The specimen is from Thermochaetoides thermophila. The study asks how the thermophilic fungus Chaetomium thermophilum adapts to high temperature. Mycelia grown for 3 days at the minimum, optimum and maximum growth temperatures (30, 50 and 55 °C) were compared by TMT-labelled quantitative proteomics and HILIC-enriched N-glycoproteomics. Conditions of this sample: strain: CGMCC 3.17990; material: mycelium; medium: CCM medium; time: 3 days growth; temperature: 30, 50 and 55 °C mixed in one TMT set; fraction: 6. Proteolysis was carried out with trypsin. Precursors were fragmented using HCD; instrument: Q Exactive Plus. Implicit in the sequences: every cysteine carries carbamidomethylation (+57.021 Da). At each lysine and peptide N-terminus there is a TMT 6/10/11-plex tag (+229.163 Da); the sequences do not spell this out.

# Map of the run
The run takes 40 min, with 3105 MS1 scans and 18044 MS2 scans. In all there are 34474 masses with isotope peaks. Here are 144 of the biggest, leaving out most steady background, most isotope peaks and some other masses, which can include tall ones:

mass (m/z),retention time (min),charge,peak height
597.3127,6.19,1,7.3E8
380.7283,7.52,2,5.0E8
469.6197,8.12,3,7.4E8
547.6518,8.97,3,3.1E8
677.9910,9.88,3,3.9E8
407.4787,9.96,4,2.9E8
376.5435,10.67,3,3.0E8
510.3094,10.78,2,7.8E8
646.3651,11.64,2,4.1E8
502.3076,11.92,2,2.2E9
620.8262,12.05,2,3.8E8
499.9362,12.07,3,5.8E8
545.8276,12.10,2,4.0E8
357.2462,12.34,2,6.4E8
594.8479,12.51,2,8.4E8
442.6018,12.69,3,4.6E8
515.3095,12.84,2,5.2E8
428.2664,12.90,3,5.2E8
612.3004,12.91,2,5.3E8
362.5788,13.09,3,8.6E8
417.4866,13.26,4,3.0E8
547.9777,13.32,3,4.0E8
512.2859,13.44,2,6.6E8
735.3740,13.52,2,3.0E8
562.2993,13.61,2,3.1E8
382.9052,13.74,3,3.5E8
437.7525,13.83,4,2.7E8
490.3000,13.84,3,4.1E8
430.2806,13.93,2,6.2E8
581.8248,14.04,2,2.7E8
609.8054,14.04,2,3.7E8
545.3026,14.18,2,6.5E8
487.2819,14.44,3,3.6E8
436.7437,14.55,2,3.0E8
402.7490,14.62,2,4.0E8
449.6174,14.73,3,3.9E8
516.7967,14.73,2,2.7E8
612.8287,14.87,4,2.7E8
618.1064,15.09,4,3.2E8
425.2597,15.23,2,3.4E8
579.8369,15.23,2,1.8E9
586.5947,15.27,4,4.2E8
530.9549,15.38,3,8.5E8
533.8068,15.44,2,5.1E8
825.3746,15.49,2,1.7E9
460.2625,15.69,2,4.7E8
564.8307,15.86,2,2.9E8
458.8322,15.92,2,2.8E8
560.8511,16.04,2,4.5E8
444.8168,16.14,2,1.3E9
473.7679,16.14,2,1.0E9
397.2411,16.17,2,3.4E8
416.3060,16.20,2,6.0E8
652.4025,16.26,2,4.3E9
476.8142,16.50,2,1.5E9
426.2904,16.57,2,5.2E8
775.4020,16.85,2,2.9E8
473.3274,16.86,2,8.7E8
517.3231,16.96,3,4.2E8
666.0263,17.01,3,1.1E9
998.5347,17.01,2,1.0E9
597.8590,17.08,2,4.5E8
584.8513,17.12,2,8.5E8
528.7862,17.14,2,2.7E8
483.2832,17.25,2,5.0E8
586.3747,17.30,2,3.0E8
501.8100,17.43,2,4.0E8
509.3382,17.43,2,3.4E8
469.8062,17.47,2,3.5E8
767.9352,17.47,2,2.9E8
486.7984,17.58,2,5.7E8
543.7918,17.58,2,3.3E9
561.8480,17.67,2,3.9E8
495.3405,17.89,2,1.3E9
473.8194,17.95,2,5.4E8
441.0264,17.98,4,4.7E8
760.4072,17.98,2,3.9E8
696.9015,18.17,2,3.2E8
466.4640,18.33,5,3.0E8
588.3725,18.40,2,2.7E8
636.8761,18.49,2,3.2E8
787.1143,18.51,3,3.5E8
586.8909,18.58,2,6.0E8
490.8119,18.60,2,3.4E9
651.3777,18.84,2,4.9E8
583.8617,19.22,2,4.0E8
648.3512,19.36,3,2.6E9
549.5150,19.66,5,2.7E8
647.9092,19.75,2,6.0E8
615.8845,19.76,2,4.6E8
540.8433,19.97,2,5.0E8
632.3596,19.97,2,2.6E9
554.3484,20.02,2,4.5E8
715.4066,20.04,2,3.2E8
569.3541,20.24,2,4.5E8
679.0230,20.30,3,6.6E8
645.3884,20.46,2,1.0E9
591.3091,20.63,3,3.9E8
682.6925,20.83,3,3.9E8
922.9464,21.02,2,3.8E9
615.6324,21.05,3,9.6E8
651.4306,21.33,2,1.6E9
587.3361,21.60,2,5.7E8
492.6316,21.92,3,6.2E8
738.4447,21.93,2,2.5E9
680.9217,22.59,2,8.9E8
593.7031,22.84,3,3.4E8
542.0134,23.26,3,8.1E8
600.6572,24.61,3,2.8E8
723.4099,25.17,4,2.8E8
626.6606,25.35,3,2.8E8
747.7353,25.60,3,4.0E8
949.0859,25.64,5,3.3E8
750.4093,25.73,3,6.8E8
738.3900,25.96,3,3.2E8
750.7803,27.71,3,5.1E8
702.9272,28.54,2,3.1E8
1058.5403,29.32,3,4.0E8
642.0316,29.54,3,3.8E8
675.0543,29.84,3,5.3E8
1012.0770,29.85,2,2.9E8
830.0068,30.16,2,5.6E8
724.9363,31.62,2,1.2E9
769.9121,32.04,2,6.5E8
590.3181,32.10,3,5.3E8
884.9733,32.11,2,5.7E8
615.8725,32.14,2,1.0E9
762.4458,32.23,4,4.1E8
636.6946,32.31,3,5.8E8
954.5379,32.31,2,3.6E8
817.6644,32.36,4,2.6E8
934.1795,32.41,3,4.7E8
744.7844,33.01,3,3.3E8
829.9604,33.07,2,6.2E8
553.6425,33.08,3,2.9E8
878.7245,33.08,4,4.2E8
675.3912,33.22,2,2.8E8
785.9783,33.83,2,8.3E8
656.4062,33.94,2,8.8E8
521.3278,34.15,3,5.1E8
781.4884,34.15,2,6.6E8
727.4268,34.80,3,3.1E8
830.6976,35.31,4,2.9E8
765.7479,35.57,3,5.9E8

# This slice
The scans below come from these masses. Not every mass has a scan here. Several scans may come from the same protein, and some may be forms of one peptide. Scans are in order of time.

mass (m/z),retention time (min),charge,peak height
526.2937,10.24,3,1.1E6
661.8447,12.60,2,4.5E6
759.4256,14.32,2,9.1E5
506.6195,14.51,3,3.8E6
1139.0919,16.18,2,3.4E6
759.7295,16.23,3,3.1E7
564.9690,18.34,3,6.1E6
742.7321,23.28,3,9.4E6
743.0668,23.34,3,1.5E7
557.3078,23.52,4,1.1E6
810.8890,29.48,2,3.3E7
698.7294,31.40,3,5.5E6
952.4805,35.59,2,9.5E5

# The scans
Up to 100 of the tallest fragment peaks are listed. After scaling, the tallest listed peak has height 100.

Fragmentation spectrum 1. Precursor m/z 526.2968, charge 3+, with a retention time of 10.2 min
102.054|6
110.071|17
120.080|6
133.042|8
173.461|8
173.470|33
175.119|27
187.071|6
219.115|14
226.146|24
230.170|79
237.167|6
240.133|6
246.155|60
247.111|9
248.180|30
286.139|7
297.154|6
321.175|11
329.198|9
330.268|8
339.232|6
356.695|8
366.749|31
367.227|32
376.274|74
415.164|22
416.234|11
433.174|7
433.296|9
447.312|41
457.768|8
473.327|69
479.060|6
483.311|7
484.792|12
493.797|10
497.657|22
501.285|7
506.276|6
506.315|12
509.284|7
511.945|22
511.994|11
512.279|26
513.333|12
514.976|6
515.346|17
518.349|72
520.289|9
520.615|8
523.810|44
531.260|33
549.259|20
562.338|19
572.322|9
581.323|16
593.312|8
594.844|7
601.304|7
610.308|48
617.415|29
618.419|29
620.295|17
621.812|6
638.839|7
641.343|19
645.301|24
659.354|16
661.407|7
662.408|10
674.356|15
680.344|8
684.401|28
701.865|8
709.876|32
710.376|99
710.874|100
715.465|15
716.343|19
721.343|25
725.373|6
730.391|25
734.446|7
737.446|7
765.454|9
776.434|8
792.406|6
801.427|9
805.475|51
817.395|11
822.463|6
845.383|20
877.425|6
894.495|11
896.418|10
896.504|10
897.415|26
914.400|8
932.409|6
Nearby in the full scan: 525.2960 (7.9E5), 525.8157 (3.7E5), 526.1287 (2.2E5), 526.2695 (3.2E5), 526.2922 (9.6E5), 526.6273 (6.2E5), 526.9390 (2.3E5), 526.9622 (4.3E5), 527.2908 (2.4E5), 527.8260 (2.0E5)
Candidates, best first:
1. ADDNAESIRK (85%)
2. other (15%)
Source protein: Uridylate kinase (CTHT_0054350, G0SBP9, Chaetomium thermophilum)
Peak annotations:
- imm(E), 102.054
- intact tag, 230.170
- y4 2+, 366.749
- y1, 376.274
- b2, 416.234
- y2-NH3, 515.346
- parent-H2O 3+, 520.289
- parent-NH3 3+, 520.615
- y7 2+, 523.810
- b3, 531.260
- y8-H2O 2+, 572.322
- y8 2+, 581.323
- b9 2+, 601.304
- y9 2+, 638.839
- b4, 645.301
- y4-NH3, 715.465
- b5, 716.343
- b6, 845.383
- b7-H2O, 914.400
- b7, 932.409

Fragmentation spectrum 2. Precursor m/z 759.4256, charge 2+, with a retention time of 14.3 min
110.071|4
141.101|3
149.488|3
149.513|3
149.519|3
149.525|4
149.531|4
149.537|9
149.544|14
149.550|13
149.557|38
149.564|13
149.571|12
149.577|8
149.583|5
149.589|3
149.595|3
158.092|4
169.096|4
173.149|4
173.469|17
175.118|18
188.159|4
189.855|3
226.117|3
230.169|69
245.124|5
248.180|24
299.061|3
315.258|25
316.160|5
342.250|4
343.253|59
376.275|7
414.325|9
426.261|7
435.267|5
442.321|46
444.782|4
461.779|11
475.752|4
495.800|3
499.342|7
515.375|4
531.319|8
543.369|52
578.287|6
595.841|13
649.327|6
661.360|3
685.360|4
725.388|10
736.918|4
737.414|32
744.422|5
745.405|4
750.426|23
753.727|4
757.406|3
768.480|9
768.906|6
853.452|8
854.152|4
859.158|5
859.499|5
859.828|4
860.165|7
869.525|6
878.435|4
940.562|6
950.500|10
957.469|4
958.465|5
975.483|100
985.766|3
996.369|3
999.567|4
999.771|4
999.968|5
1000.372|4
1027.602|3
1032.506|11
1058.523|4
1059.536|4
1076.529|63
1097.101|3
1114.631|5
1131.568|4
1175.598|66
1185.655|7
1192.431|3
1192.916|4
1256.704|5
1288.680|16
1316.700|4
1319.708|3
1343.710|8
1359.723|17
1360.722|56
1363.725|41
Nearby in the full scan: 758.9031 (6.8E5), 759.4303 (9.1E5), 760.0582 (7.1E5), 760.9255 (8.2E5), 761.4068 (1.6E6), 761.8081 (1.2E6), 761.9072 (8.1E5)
Candidates, best first:
1. LVTPQTASSAASR (99%)
Source protein: Putative autophagy protein (CTHT_0002060, G0RZ84, Chaetomium thermophilum)
Peak annotations:
- y1-NH3, 158.092
- y1, 175.118
- internal-PQ, 226.117
- intact tag, 230.169
- y2-NH3, 245.124
- a1, 315.258
- y3-NH3, 316.160
- b1, 343.253
- a2, 414.325
- b2, 442.321
- a3, 515.375
- b3, 543.369
- y6, 578.287
- y7, 649.327
- parent-H2O 2+, 750.426
- b5, 768.480
- b6, 869.525
- y9, 878.435
- b7, 940.562
- y10-H2O, 957.469
- y10-NH3, 958.465
- y10, 975.483
- b8, 1027.602
- y11-H2O, 1058.523
- y11-H2O isotope, 1059.536
- y11, 1076.529
- b9, 1114.631
- y12, 1175.598
- b10, 1185.655
- b11, 1256.704

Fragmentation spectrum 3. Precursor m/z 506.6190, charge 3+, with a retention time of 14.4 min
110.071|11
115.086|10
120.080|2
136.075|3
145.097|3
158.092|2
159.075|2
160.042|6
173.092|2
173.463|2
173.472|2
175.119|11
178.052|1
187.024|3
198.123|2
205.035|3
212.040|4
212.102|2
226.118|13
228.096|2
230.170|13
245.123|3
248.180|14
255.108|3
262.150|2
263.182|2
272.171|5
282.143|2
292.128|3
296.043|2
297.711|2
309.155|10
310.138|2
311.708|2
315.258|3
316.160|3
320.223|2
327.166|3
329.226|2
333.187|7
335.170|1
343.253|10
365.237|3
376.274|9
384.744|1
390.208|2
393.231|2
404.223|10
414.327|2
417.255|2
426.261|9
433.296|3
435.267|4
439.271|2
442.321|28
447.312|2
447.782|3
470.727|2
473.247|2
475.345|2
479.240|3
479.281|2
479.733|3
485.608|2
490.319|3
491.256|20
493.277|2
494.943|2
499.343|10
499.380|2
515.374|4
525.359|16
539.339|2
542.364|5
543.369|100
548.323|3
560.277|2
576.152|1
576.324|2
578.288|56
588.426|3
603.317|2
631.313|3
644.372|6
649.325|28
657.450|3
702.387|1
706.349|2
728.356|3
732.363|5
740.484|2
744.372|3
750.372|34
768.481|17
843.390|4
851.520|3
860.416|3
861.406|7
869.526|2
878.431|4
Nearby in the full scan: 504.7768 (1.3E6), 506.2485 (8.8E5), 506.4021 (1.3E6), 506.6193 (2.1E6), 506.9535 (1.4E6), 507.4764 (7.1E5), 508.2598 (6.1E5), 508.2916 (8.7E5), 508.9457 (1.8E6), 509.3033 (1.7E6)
The same neutral mass as scan 2, at another charge and at about the same time. Recurring here: that scan's b2, b3, b5, b6, y1, y6, y7 and y9.
Candidates, best first:
1. LVTPQTASSAASR (99%)
Source protein: Putative autophagy protein (CTHT_0002060, G0RZ84, Chaetomium thermophilum)
Peak annotations:
- internal-TA-CO, 145.097
- y1-NH3, 158.092
- internal-AS, 159.075
- internal-TA, 173.092
- y1, 175.119
- internal-PQ-CO, 198.123
- internal-PQ, 226.118
- intact tag, 230.170
- y2-NH3, 245.123
- y2, 262.150
- internal-TPQ-H2O, 309.155
- a1, 315.258
- y3-NH3, 316.160
- internal-TPQ, 327.166
- y3, 333.187
- b1, 343.253
- y4, 404.223
- a2, 414.327
- b2, 442.321
- y5-H2O, 473.247
- y10-H2O 2+, 479.240
- y10-NH3 2+, 479.733
- y5, 491.256
- a3, 515.374
- b3-H2O, 525.359
- b3, 543.369
- y6-H2O, 560.277
- y6, 578.288
- y7-H2O, 631.313
- y7, 649.325
- y8-H2O, 732.363
- a5, 740.484
- y8, 750.372
- b5, 768.481
- b6-H2O, 851.520
- y9-H2O, 860.416
- y9-NH3, 861.406
- b6, 869.526
- y9, 878.431

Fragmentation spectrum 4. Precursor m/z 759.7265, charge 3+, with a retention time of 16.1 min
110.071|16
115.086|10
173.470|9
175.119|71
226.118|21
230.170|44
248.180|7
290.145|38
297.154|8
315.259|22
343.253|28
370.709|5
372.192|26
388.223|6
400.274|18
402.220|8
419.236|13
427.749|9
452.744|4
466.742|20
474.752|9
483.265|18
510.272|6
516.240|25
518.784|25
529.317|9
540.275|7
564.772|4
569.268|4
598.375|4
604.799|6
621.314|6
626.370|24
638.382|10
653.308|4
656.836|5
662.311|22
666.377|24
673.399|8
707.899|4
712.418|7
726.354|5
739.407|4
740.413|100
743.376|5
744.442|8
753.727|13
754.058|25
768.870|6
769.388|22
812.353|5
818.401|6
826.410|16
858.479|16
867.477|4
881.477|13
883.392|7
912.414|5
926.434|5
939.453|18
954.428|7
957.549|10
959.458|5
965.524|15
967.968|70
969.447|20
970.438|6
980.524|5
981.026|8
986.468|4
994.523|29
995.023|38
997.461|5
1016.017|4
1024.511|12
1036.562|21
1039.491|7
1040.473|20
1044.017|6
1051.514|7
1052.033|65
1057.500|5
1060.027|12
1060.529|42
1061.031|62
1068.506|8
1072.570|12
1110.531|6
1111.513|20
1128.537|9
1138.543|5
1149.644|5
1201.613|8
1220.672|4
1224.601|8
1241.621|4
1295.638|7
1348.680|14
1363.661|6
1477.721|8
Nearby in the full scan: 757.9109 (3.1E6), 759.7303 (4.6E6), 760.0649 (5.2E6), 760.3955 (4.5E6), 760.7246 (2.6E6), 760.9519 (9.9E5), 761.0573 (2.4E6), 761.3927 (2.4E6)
Candidates, best first:
1. IGPENPQALAAGGEARPEDR (99%)
Source protein: Presequence protease, mitochondrial (CTHT_0066280, G0SGG8, Chaetomium thermophilum)
Peak annotations:
- y1, 175.119
- internal-PQ, 226.118
- intact tag, 230.170
- y2, 290.145
- internal-PQA, 297.154
- a1, 315.259
- b1, 343.253
- y6 2+, 372.192
- b2, 400.274
- y4, 516.240
- y11 2+, 564.772
- a4, 598.375
- y12 2+, 621.314
- b4, 626.370
- y13 2+, 656.836
- a5, 712.418
- y6-NH3, 726.354
- b5, 740.413
- y6, 743.376
- parent-H2O 3+, 753.727
- parent-NH3 3+, 754.058
- y15 2+, 769.388
- y16 2+, 826.410
- b16 2+, 881.477
- y8-NH3, 912.414
- y18 2+, 939.453
- y19-NH3 2+, 959.458
- b7, 965.524
- y19 2+, 967.968
- y9, 986.468
- b18 2+, 994.523
- b18 2+ isotope, 995.023
- b8, 1036.562
- y10-H2O, 1039.491
- y10-NH3, 1040.473
- b19 2+, 1052.033
- y10, 1057.500
- y11-H2O, 1110.531
- y11-NH3, 1111.513
- y11, 1128.537
- b9, 1149.644
- b10, 1220.672
- y12-NH3, 1224.601
- y12, 1241.621
- y13-NH3, 1295.638

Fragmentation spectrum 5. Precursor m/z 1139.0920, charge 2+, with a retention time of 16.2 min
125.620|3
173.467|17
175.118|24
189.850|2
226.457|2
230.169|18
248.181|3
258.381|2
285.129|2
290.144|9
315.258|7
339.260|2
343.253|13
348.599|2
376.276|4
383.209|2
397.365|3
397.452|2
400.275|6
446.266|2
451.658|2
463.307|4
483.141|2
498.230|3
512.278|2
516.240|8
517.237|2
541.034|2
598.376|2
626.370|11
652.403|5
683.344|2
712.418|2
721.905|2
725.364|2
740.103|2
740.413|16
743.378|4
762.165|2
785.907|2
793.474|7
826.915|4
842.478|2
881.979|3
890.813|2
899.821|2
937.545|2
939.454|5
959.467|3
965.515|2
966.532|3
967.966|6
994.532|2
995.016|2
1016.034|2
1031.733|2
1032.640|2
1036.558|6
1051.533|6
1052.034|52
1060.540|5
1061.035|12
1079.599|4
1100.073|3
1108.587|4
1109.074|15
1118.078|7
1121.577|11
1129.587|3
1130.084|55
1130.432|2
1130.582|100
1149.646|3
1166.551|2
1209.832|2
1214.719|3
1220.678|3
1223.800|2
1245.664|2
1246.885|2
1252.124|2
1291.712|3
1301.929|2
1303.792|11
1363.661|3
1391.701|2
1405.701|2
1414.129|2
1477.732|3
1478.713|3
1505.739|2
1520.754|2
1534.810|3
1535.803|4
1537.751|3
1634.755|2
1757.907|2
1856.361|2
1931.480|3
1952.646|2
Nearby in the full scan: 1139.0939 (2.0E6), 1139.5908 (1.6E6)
Same neutral mass as scan 4, in a different charge state and at about the same time. Shared peaks include that scan's b18 2+, b19 2+, y1, y2, y4, y6, y18 2+ and y19 2+.
Candidates, best first:
1. IGPENPQALAAGGEARPEDR (99%)
Source protein: Presequence protease, mitochondrial (CTHT_0066280, G0SGG8, Chaetomium thermophilum)
Peak annotations:
- y1, 175.118
- intact tag, 230.169
- y2, 290.144
- a1, 315.258
- b1, 343.253
- b2, 400.275
- y4-H2O, 498.230
- y4, 516.240
- a4, 598.376
- b4, 626.370
- a5, 712.418
- y6-H2O, 725.364
- b5, 740.413
- y6, 743.378
- y18 2+, 939.454
- b7, 965.515
- y19 2+, 967.966
- b18 2+, 994.532
- b8, 1036.558
- b19 2+, 1052.034
- parent-H2O 2+, 1130.084
- parent-NH3 2+, 1130.582
- b9, 1149.646
- b10, 1220.678
- b11, 1291.712
- y15-NH3, 1520.754
- b14, 1534.810
- b14 isotope, 1535.803
- y15, 1537.751

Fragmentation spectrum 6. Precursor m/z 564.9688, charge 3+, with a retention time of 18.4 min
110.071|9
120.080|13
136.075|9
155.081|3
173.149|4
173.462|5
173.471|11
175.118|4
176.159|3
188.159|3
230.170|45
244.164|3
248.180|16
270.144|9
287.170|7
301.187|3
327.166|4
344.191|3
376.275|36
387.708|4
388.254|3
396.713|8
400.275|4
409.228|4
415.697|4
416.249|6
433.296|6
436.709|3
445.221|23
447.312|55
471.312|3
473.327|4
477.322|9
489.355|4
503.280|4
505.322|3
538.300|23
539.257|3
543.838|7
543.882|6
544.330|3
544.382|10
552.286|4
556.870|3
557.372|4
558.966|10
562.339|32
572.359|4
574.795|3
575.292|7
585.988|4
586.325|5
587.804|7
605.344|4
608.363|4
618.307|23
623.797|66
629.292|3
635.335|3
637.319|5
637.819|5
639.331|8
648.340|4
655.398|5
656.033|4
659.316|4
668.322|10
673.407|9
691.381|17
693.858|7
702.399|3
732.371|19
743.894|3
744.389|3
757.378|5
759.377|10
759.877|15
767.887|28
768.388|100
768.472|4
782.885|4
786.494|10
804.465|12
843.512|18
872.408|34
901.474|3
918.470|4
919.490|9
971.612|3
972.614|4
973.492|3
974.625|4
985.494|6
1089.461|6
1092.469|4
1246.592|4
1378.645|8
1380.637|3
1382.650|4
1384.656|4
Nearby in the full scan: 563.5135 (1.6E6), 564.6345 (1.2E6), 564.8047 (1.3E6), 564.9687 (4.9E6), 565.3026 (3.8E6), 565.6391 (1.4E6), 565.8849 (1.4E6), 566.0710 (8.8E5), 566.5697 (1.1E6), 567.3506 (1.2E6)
Candidates, best first:
1. WSDRDLEDAK (99%)
Source protein: Presequence protease, mitochondrial (CTHT_0066280, G0SGG8, Chaetomium thermophilum)
Peak annotations:
- intact tag, 230.170
- y1, 376.275
- b4 2+, 387.708
- a1, 388.254
- b1, 416.249
- b5-NH3 2+, 436.709
- b5 2+, 445.221
- y2, 447.312
- b2, 503.280
- y7 2+, 538.300
- y3-H2O, 544.330
- parent-H2O 3+, 558.966
- y3, 562.339
- b3, 618.307
- b8 2+, 623.797
- y9 2+, 639.331
- b9 2+, 659.316
- y4, 691.381
- b4-NH3, 757.378
- y5, 804.465
- b5-NH3, 872.408
- y6-H2O, 901.474
- y6, 919.490
- b6-NH3, 985.494
- b8, 1246.592

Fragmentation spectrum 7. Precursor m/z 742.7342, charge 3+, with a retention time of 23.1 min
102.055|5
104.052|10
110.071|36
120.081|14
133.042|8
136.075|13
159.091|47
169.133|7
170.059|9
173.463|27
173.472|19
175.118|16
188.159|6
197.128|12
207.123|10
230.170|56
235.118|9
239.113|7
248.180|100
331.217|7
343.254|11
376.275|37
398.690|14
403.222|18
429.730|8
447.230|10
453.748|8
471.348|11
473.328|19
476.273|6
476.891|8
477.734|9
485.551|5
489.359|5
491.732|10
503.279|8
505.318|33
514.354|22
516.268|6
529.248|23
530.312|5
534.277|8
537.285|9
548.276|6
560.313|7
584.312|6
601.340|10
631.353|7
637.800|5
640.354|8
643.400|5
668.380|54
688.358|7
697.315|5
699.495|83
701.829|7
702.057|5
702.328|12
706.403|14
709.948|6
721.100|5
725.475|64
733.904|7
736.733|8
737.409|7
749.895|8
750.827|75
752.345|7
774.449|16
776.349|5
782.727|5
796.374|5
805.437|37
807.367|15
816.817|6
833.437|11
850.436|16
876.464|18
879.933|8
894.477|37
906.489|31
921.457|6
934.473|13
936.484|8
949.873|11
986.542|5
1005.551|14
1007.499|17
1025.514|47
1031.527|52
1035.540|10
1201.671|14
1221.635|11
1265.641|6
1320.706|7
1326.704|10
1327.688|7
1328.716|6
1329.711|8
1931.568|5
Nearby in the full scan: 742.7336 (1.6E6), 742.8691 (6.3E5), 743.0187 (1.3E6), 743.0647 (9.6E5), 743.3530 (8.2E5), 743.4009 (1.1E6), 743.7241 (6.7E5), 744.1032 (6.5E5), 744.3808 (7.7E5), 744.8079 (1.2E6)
Candidates, best first:
1. TFVETSMPVVTHYEK (99%)
Source protein: Uridylate kinase (CTHT_0054350, G0SBP9, Chaetomium thermophilum)
Peak annotations:
- imm(E), 102.055
- imm(M), 104.052
- imm(H), 110.071
- imm(F), 120.081
- imm(Y), 136.075
- intact tag, 230.170
- b1, 331.217
- y1, 376.275
- y4 2+, 403.222
- y5 2+, 453.748
- y6 2+, 503.279
- y2, 505.318
- y8 2+, 601.340
- y3, 668.380
- b4, 706.403
- parent-H2O 3+, 736.733
- y4, 805.437
- b6-H2O, 876.464
- b6, 894.477
- y5, 906.489
- y6, 1005.551
- b7-H2O, 1007.499
- b7, 1025.514
- y8, 1201.671
- b9, 1221.635
- b10, 1320.706

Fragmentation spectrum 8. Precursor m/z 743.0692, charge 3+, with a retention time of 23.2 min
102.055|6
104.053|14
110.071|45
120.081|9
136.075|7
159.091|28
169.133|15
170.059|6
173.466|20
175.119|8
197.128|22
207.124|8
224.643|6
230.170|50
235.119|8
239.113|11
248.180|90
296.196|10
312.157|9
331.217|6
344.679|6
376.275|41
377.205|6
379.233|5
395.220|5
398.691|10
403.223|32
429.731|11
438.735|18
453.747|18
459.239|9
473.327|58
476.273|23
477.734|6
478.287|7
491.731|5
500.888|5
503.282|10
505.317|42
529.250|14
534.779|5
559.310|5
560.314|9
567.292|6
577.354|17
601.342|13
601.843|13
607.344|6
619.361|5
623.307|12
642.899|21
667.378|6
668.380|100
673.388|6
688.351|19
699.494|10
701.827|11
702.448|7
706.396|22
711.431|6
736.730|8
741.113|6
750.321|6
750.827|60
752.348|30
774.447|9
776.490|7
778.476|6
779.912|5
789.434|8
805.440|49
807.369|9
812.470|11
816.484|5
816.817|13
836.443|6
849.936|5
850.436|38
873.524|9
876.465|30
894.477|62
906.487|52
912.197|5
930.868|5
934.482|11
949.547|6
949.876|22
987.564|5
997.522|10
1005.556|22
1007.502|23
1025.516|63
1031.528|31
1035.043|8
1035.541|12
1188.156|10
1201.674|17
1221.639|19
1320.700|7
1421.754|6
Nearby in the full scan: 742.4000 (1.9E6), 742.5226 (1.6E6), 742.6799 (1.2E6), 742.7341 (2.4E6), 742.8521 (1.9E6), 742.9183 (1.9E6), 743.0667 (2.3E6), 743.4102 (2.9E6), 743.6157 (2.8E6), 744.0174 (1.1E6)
Candidates, best first:
1. TFVETSMPVVTHYEK at M+1 (99%)
Source protein: Uridylate kinase (CTHT_0054350, G0SBP9, Chaetomium thermophilum)
Peak annotations:
- imm(E), 102.055
- imm(M), 104.053
- imm(H), 110.071
- imm(F), 120.081
- imm(Y), 136.075
- internal-PV-CO, 169.133
- internal-PV, 197.128
- intact tag, 230.170
- internal-TH, 239.113
- internal-PVV, 296.196
- b1, 331.217
- y1, 376.275
- y4 2+, 403.223
- y5 2+, 453.747
- b2, 478.287
- y6 2+, 503.282
- y2, 505.317
- b3, 577.354
- y8 2+, 601.342
- y8 2+ isotope, 601.843
- y3, 668.380
- b4, 706.396
- parent-H2O 3+, 736.730
- b12 2+, 779.912
- b5-H2O, 789.434
- y4, 805.440
- b6-H2O, 876.465
- b6, 894.477
- y5, 906.487
- a7, 997.522
- y6, 1005.556
- b7-H2O, 1007.502
- b7, 1025.516
- y8, 1201.674
- b9, 1221.639
- b10, 1320.700
- b11, 1421.754

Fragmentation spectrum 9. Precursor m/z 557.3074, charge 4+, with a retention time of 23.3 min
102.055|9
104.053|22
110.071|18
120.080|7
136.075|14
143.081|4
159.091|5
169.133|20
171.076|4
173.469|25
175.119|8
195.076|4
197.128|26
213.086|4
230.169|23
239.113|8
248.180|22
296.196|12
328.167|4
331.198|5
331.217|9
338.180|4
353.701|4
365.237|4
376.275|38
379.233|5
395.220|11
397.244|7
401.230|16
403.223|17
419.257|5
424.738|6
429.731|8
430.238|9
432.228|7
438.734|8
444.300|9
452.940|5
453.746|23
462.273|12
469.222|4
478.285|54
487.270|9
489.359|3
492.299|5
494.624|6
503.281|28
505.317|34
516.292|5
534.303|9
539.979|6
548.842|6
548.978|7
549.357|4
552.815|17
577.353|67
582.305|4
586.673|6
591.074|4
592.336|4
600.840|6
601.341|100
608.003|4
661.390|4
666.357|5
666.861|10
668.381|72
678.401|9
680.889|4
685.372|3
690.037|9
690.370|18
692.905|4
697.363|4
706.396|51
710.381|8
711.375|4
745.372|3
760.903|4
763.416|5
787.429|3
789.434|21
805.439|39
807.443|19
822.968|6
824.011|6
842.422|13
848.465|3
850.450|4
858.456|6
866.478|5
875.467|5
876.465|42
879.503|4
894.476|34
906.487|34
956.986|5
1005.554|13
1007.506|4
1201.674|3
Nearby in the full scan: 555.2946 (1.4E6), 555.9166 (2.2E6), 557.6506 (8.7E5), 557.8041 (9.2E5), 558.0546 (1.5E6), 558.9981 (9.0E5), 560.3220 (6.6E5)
Same neutral mass as scan 7, in a different charge state and at about the same time. Recurring here: scan 7's y4, y4 2+, y5, y5 2+, y6, y6 2+, y8 and y8 2+.
Candidates, best first:
1. TFVETSMPVVTHYEK (90%)
Source protein: Uridylate kinase (CTHT_0054350, G0SBP9, Chaetomium thermophilum)
Peak annotations:
- imm(E), 102.055
- imm(M), 104.053
- imm(H), 110.071
- imm(F), 120.080
- imm(Y), 136.075
- internal-PV-CO, 169.133
- internal-PV, 197.128
- intact tag, 230.169
- internal-TH, 239.113
- internal-PVV, 296.196
- internal-MPV, 328.167
- b1, 331.217
- internal-VTH, 338.180
- y1, 376.275
- internal-PVVT, 397.244
- y8 3+, 401.230
- y4 2+, 403.223
- y5 2+, 453.746
- b2, 478.285
- y6 2+, 503.281
- y2, 505.317
- internal-PVVTH, 534.303
- a3, 549.357
- y7 2+, 552.815
- b3, 577.353
- y8-H2O 2+, 592.336
- y8 2+, 601.341
- y9 2+, 666.861
- y3, 668.381
- a4, 678.401
- internal-PVVTHY, 697.363
- b4, 706.396
- y10 2+, 710.381
- y11 2+, 760.903
- y4-H2O, 787.429
- b5-H2O, 789.434
- y4, 805.439
- b5, 807.443
- a6, 866.478
- b6-H2O, 876.465
- b6, 894.476
- y5, 906.487
- y6, 1005.554
- b7-H2O, 1007.506
- y8, 1201.674

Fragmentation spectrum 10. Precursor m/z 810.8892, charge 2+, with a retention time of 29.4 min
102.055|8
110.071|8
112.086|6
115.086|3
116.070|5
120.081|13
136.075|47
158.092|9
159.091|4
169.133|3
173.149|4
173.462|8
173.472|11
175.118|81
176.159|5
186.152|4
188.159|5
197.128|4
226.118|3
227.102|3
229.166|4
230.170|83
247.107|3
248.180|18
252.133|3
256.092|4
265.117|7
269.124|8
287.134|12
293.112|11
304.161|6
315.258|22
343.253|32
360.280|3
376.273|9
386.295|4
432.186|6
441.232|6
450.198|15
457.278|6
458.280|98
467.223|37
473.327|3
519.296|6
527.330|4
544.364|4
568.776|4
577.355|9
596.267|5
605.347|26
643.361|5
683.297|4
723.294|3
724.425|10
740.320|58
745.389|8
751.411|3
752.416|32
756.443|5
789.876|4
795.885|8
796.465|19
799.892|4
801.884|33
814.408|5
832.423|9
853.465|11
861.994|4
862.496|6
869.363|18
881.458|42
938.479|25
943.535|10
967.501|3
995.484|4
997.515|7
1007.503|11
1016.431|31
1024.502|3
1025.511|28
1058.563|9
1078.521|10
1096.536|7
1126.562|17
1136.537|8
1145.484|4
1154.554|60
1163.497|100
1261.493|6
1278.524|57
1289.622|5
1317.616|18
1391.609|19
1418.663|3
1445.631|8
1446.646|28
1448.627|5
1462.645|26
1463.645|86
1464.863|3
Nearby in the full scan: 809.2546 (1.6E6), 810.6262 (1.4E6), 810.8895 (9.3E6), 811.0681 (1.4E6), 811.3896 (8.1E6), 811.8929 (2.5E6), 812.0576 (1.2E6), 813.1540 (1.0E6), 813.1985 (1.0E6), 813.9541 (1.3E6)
Candidates, best first:
1. LDFFEGSEYER (99%)
Source protein: Putative gamma-glutamylcyclotransferase (CTHT_0029280, G0S840, Chaetomium thermophilum)
Peak annotations:
- imm(E), 102.055
- imm(R-NH3), 112.086
- imm(F), 120.081
- imm(Y), 136.075
- y1-NH3, 158.092
- y1, 175.118
- intact tag, 230.170
- internal-EY-CO, 265.117
- y2-NH3, 287.134
- internal-EY, 293.112
- y2, 304.161
- a1, 315.258
- b1, 343.253
- y3-NH3, 450.198
- b2, 458.280
- y3, 467.223
- a3, 577.355
- y4, 596.267
- b3, 605.347
- y5, 683.297
- y6-NH3, 723.294
- a4, 724.425
- y6, 740.320
- b4, 752.416
- parent-H2O 2+, 801.884
- a5, 853.465
- y7, 869.363
- b5, 881.458
- b6, 938.479
- a7, 997.515
- b7-H2O, 1007.503
- y8, 1016.431
- b7, 1025.511
- a8, 1126.562
- b8-H2O, 1136.537
- y9-H2O, 1145.484
- b8, 1154.554
- y9, 1163.497
- y10-NH3, 1261.493
- y10, 1278.524
- a9, 1289.622
- b9, 1317.616
- a10, 1418.663
- b10, 1446.646

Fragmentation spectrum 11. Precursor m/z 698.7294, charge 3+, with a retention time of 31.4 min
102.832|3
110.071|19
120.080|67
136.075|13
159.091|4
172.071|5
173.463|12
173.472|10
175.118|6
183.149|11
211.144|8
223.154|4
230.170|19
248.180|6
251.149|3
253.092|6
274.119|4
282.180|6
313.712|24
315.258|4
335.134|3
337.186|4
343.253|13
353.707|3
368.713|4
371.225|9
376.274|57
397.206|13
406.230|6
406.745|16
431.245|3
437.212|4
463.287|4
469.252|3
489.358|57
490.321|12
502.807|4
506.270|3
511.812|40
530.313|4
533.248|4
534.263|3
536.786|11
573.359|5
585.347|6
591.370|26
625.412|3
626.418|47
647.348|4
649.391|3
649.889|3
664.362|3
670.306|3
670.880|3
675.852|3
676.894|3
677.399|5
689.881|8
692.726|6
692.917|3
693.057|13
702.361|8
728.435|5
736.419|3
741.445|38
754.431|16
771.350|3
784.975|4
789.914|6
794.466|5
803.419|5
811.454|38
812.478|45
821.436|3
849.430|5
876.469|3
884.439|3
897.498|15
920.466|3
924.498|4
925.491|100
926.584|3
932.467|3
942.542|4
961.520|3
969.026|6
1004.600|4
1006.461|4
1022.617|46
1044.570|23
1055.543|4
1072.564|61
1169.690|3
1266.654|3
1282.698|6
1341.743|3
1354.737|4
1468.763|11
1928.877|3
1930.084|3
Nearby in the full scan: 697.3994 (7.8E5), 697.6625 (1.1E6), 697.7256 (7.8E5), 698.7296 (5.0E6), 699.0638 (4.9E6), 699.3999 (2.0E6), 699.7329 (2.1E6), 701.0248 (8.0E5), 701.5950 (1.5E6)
Candidates, best first:
1. LFTYGNFPLADHLK (99%)
Source protein: Presequence protease, mitochondrial (CTHT_0066280, G0SGG8, Chaetomium thermophilum)
Peak annotations:
- imm(H), 110.071
- imm(F), 120.080
- imm(Y), 136.075
- internal-GN, 172.071
- internal-PL-CO, 183.149
- internal-PL, 211.144
- internal-HL-CO, 223.154
- intact tag, 230.170
- internal-HL, 251.149
- internal-DH, 253.092
- internal-PLA, 282.180
- y3 2+, 313.712
- a1, 315.258
- internal-YGN, 335.134
- b1, 343.253
- y4 2+, 371.225
- y1, 376.274
- internal-PLAD, 397.206
- y5 2+, 406.745
- internal-LADH, 437.212
- y6 2+, 463.287
- y2, 489.358
- b2, 490.321
- y7-H2O 2+, 502.807
- y7 2+, 511.812
- internal-PLADH, 534.263
- b3-H2O, 573.359
- y8 2+, 585.347
- b3, 591.370
- y3, 626.418
- internal-PLADHL, 647.348
- y10 2+, 670.880
- parent-H2O 3+, 692.726
- parent-NH3 3+, 693.057
- b4-H2O, 736.419
- y4, 741.445
- b4, 754.431
- y5-H2O, 794.466
- b12 2+, 803.419
- b5, 811.454
- y5, 812.478
- y13 2+, 876.469
- a6, 897.498
- b6, 925.491
- y7-H2O, 1004.600
- y7, 1022.617
- a7, 1044.570
- b7-NH3, 1055.543
- b7, 1072.564
- y8, 1169.690
- b9, 1282.698
- b11, 1468.763

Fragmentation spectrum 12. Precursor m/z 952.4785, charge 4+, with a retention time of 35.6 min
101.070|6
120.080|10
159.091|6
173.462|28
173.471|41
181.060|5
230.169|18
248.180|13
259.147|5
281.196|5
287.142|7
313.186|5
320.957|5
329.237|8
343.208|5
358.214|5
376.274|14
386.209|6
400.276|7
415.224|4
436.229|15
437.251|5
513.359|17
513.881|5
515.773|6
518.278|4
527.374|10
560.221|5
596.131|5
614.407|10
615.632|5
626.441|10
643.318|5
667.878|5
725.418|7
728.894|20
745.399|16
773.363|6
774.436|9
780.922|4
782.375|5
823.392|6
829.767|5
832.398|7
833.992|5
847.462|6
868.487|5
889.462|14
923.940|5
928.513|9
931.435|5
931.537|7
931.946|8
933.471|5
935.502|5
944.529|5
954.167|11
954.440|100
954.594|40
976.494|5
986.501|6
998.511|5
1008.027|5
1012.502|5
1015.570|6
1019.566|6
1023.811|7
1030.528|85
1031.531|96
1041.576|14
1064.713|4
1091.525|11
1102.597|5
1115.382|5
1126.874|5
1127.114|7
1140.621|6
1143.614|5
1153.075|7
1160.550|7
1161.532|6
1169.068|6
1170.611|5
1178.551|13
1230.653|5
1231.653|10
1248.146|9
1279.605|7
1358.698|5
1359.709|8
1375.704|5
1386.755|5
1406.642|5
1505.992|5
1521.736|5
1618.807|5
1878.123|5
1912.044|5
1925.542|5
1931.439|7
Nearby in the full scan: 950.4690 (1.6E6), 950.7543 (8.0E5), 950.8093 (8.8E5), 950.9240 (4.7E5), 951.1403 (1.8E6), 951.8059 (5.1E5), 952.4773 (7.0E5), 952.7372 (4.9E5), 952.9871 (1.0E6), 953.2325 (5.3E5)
Candidates, best first:
1. VAITCDSN[Deamidated]SVGNNVQALSQFLQSLPSTPASFPAR (90%)
Source protein: Presequence protease, mitochondrial (CTHT_0066280, G0SGG8, Chaetomium thermophilum)
Peak annotations:
- imm(Q), 101.070
- imm(F), 120.080
- intact tag, 230.169
- internal-QAL, 313.186
- b1, 329.237
- y3, 343.208
- b2, 400.276
- b3, 513.359
- y10 2+, 515.773
- b4, 614.407
- y7, 745.399
- b5, 774.436
- b6, 889.462
- y9, 933.471
- b7, 976.494
- y10, 1030.528
- y10 isotope, 1031.531
- b8, 1091.525
- y11, 1143.614
- b9-H2O, 1160.550
- b9-NH3, 1161.532
- b9, 1178.551
- y12, 1230.653
- y13, 1358.698

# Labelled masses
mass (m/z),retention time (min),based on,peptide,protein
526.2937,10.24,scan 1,ADDNAESIRK,Uridylate kinase (G0SBP9)
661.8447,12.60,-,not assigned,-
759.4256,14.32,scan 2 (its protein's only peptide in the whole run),LVTPQTASSAASR,Putative autophagy protein (G0RZ84) (rests on one peptide)
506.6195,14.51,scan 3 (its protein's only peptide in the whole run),LVTPQTASSAASR,Putative autophagy protein (G0RZ84) (rests on one peptide)
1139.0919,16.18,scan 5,IGPENPQALAAGGEARPEDR,"Presequence protease, mitochondrial (G0SGG8)"
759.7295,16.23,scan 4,IGPENPQALAAGGEARPEDR,"Presequence protease, mitochondrial (G0SGG8)"
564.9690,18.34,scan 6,WSDRDLEDAK,"Presequence protease, mitochondrial (G0SGG8)"
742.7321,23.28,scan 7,TFVETSMPVVTHYEK,Uridylate kinase (G0SBP9)
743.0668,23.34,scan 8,TFVETSMPVVTHYEK at M+1,Uridylate kinase (G0SBP9)
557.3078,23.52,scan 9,TFVETSMPVVTHYEK,Uridylate kinase (G0SBP9)
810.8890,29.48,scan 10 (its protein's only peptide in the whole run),LDFFEGSEYER,Putative gamma-glutamylcyclotransferase (G0S840) (rests on one peptide)
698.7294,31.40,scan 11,LFTYGNFPLADHLK,"Presequence protease, mitochondrial (G0SGG8)"
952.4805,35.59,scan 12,VAITCDSN[Deamidated]SVGNNVQALSQFLQSLPSTPASFPAR,"Presequence protease, mitochondrial (G0SGG8)"

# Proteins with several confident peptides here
- Scans 1, 7, 8 and 9: 2 peptides of Uridylate kinase (CTHT_0054350, G0SBP9, Chaetomium thermophilum). These scans cover residues 293-302 and 306-320 of its 352 residues.
- Scans 4, 5, 6, 11 and 12: 4 peptides of Presequence protease, mitochondrial (CTHT_0066280, G0SGG8, Chaetomium thermophilum). These scans cover residues 164-183, 251-264, 775-808 and 912-921 of its 1011 residues.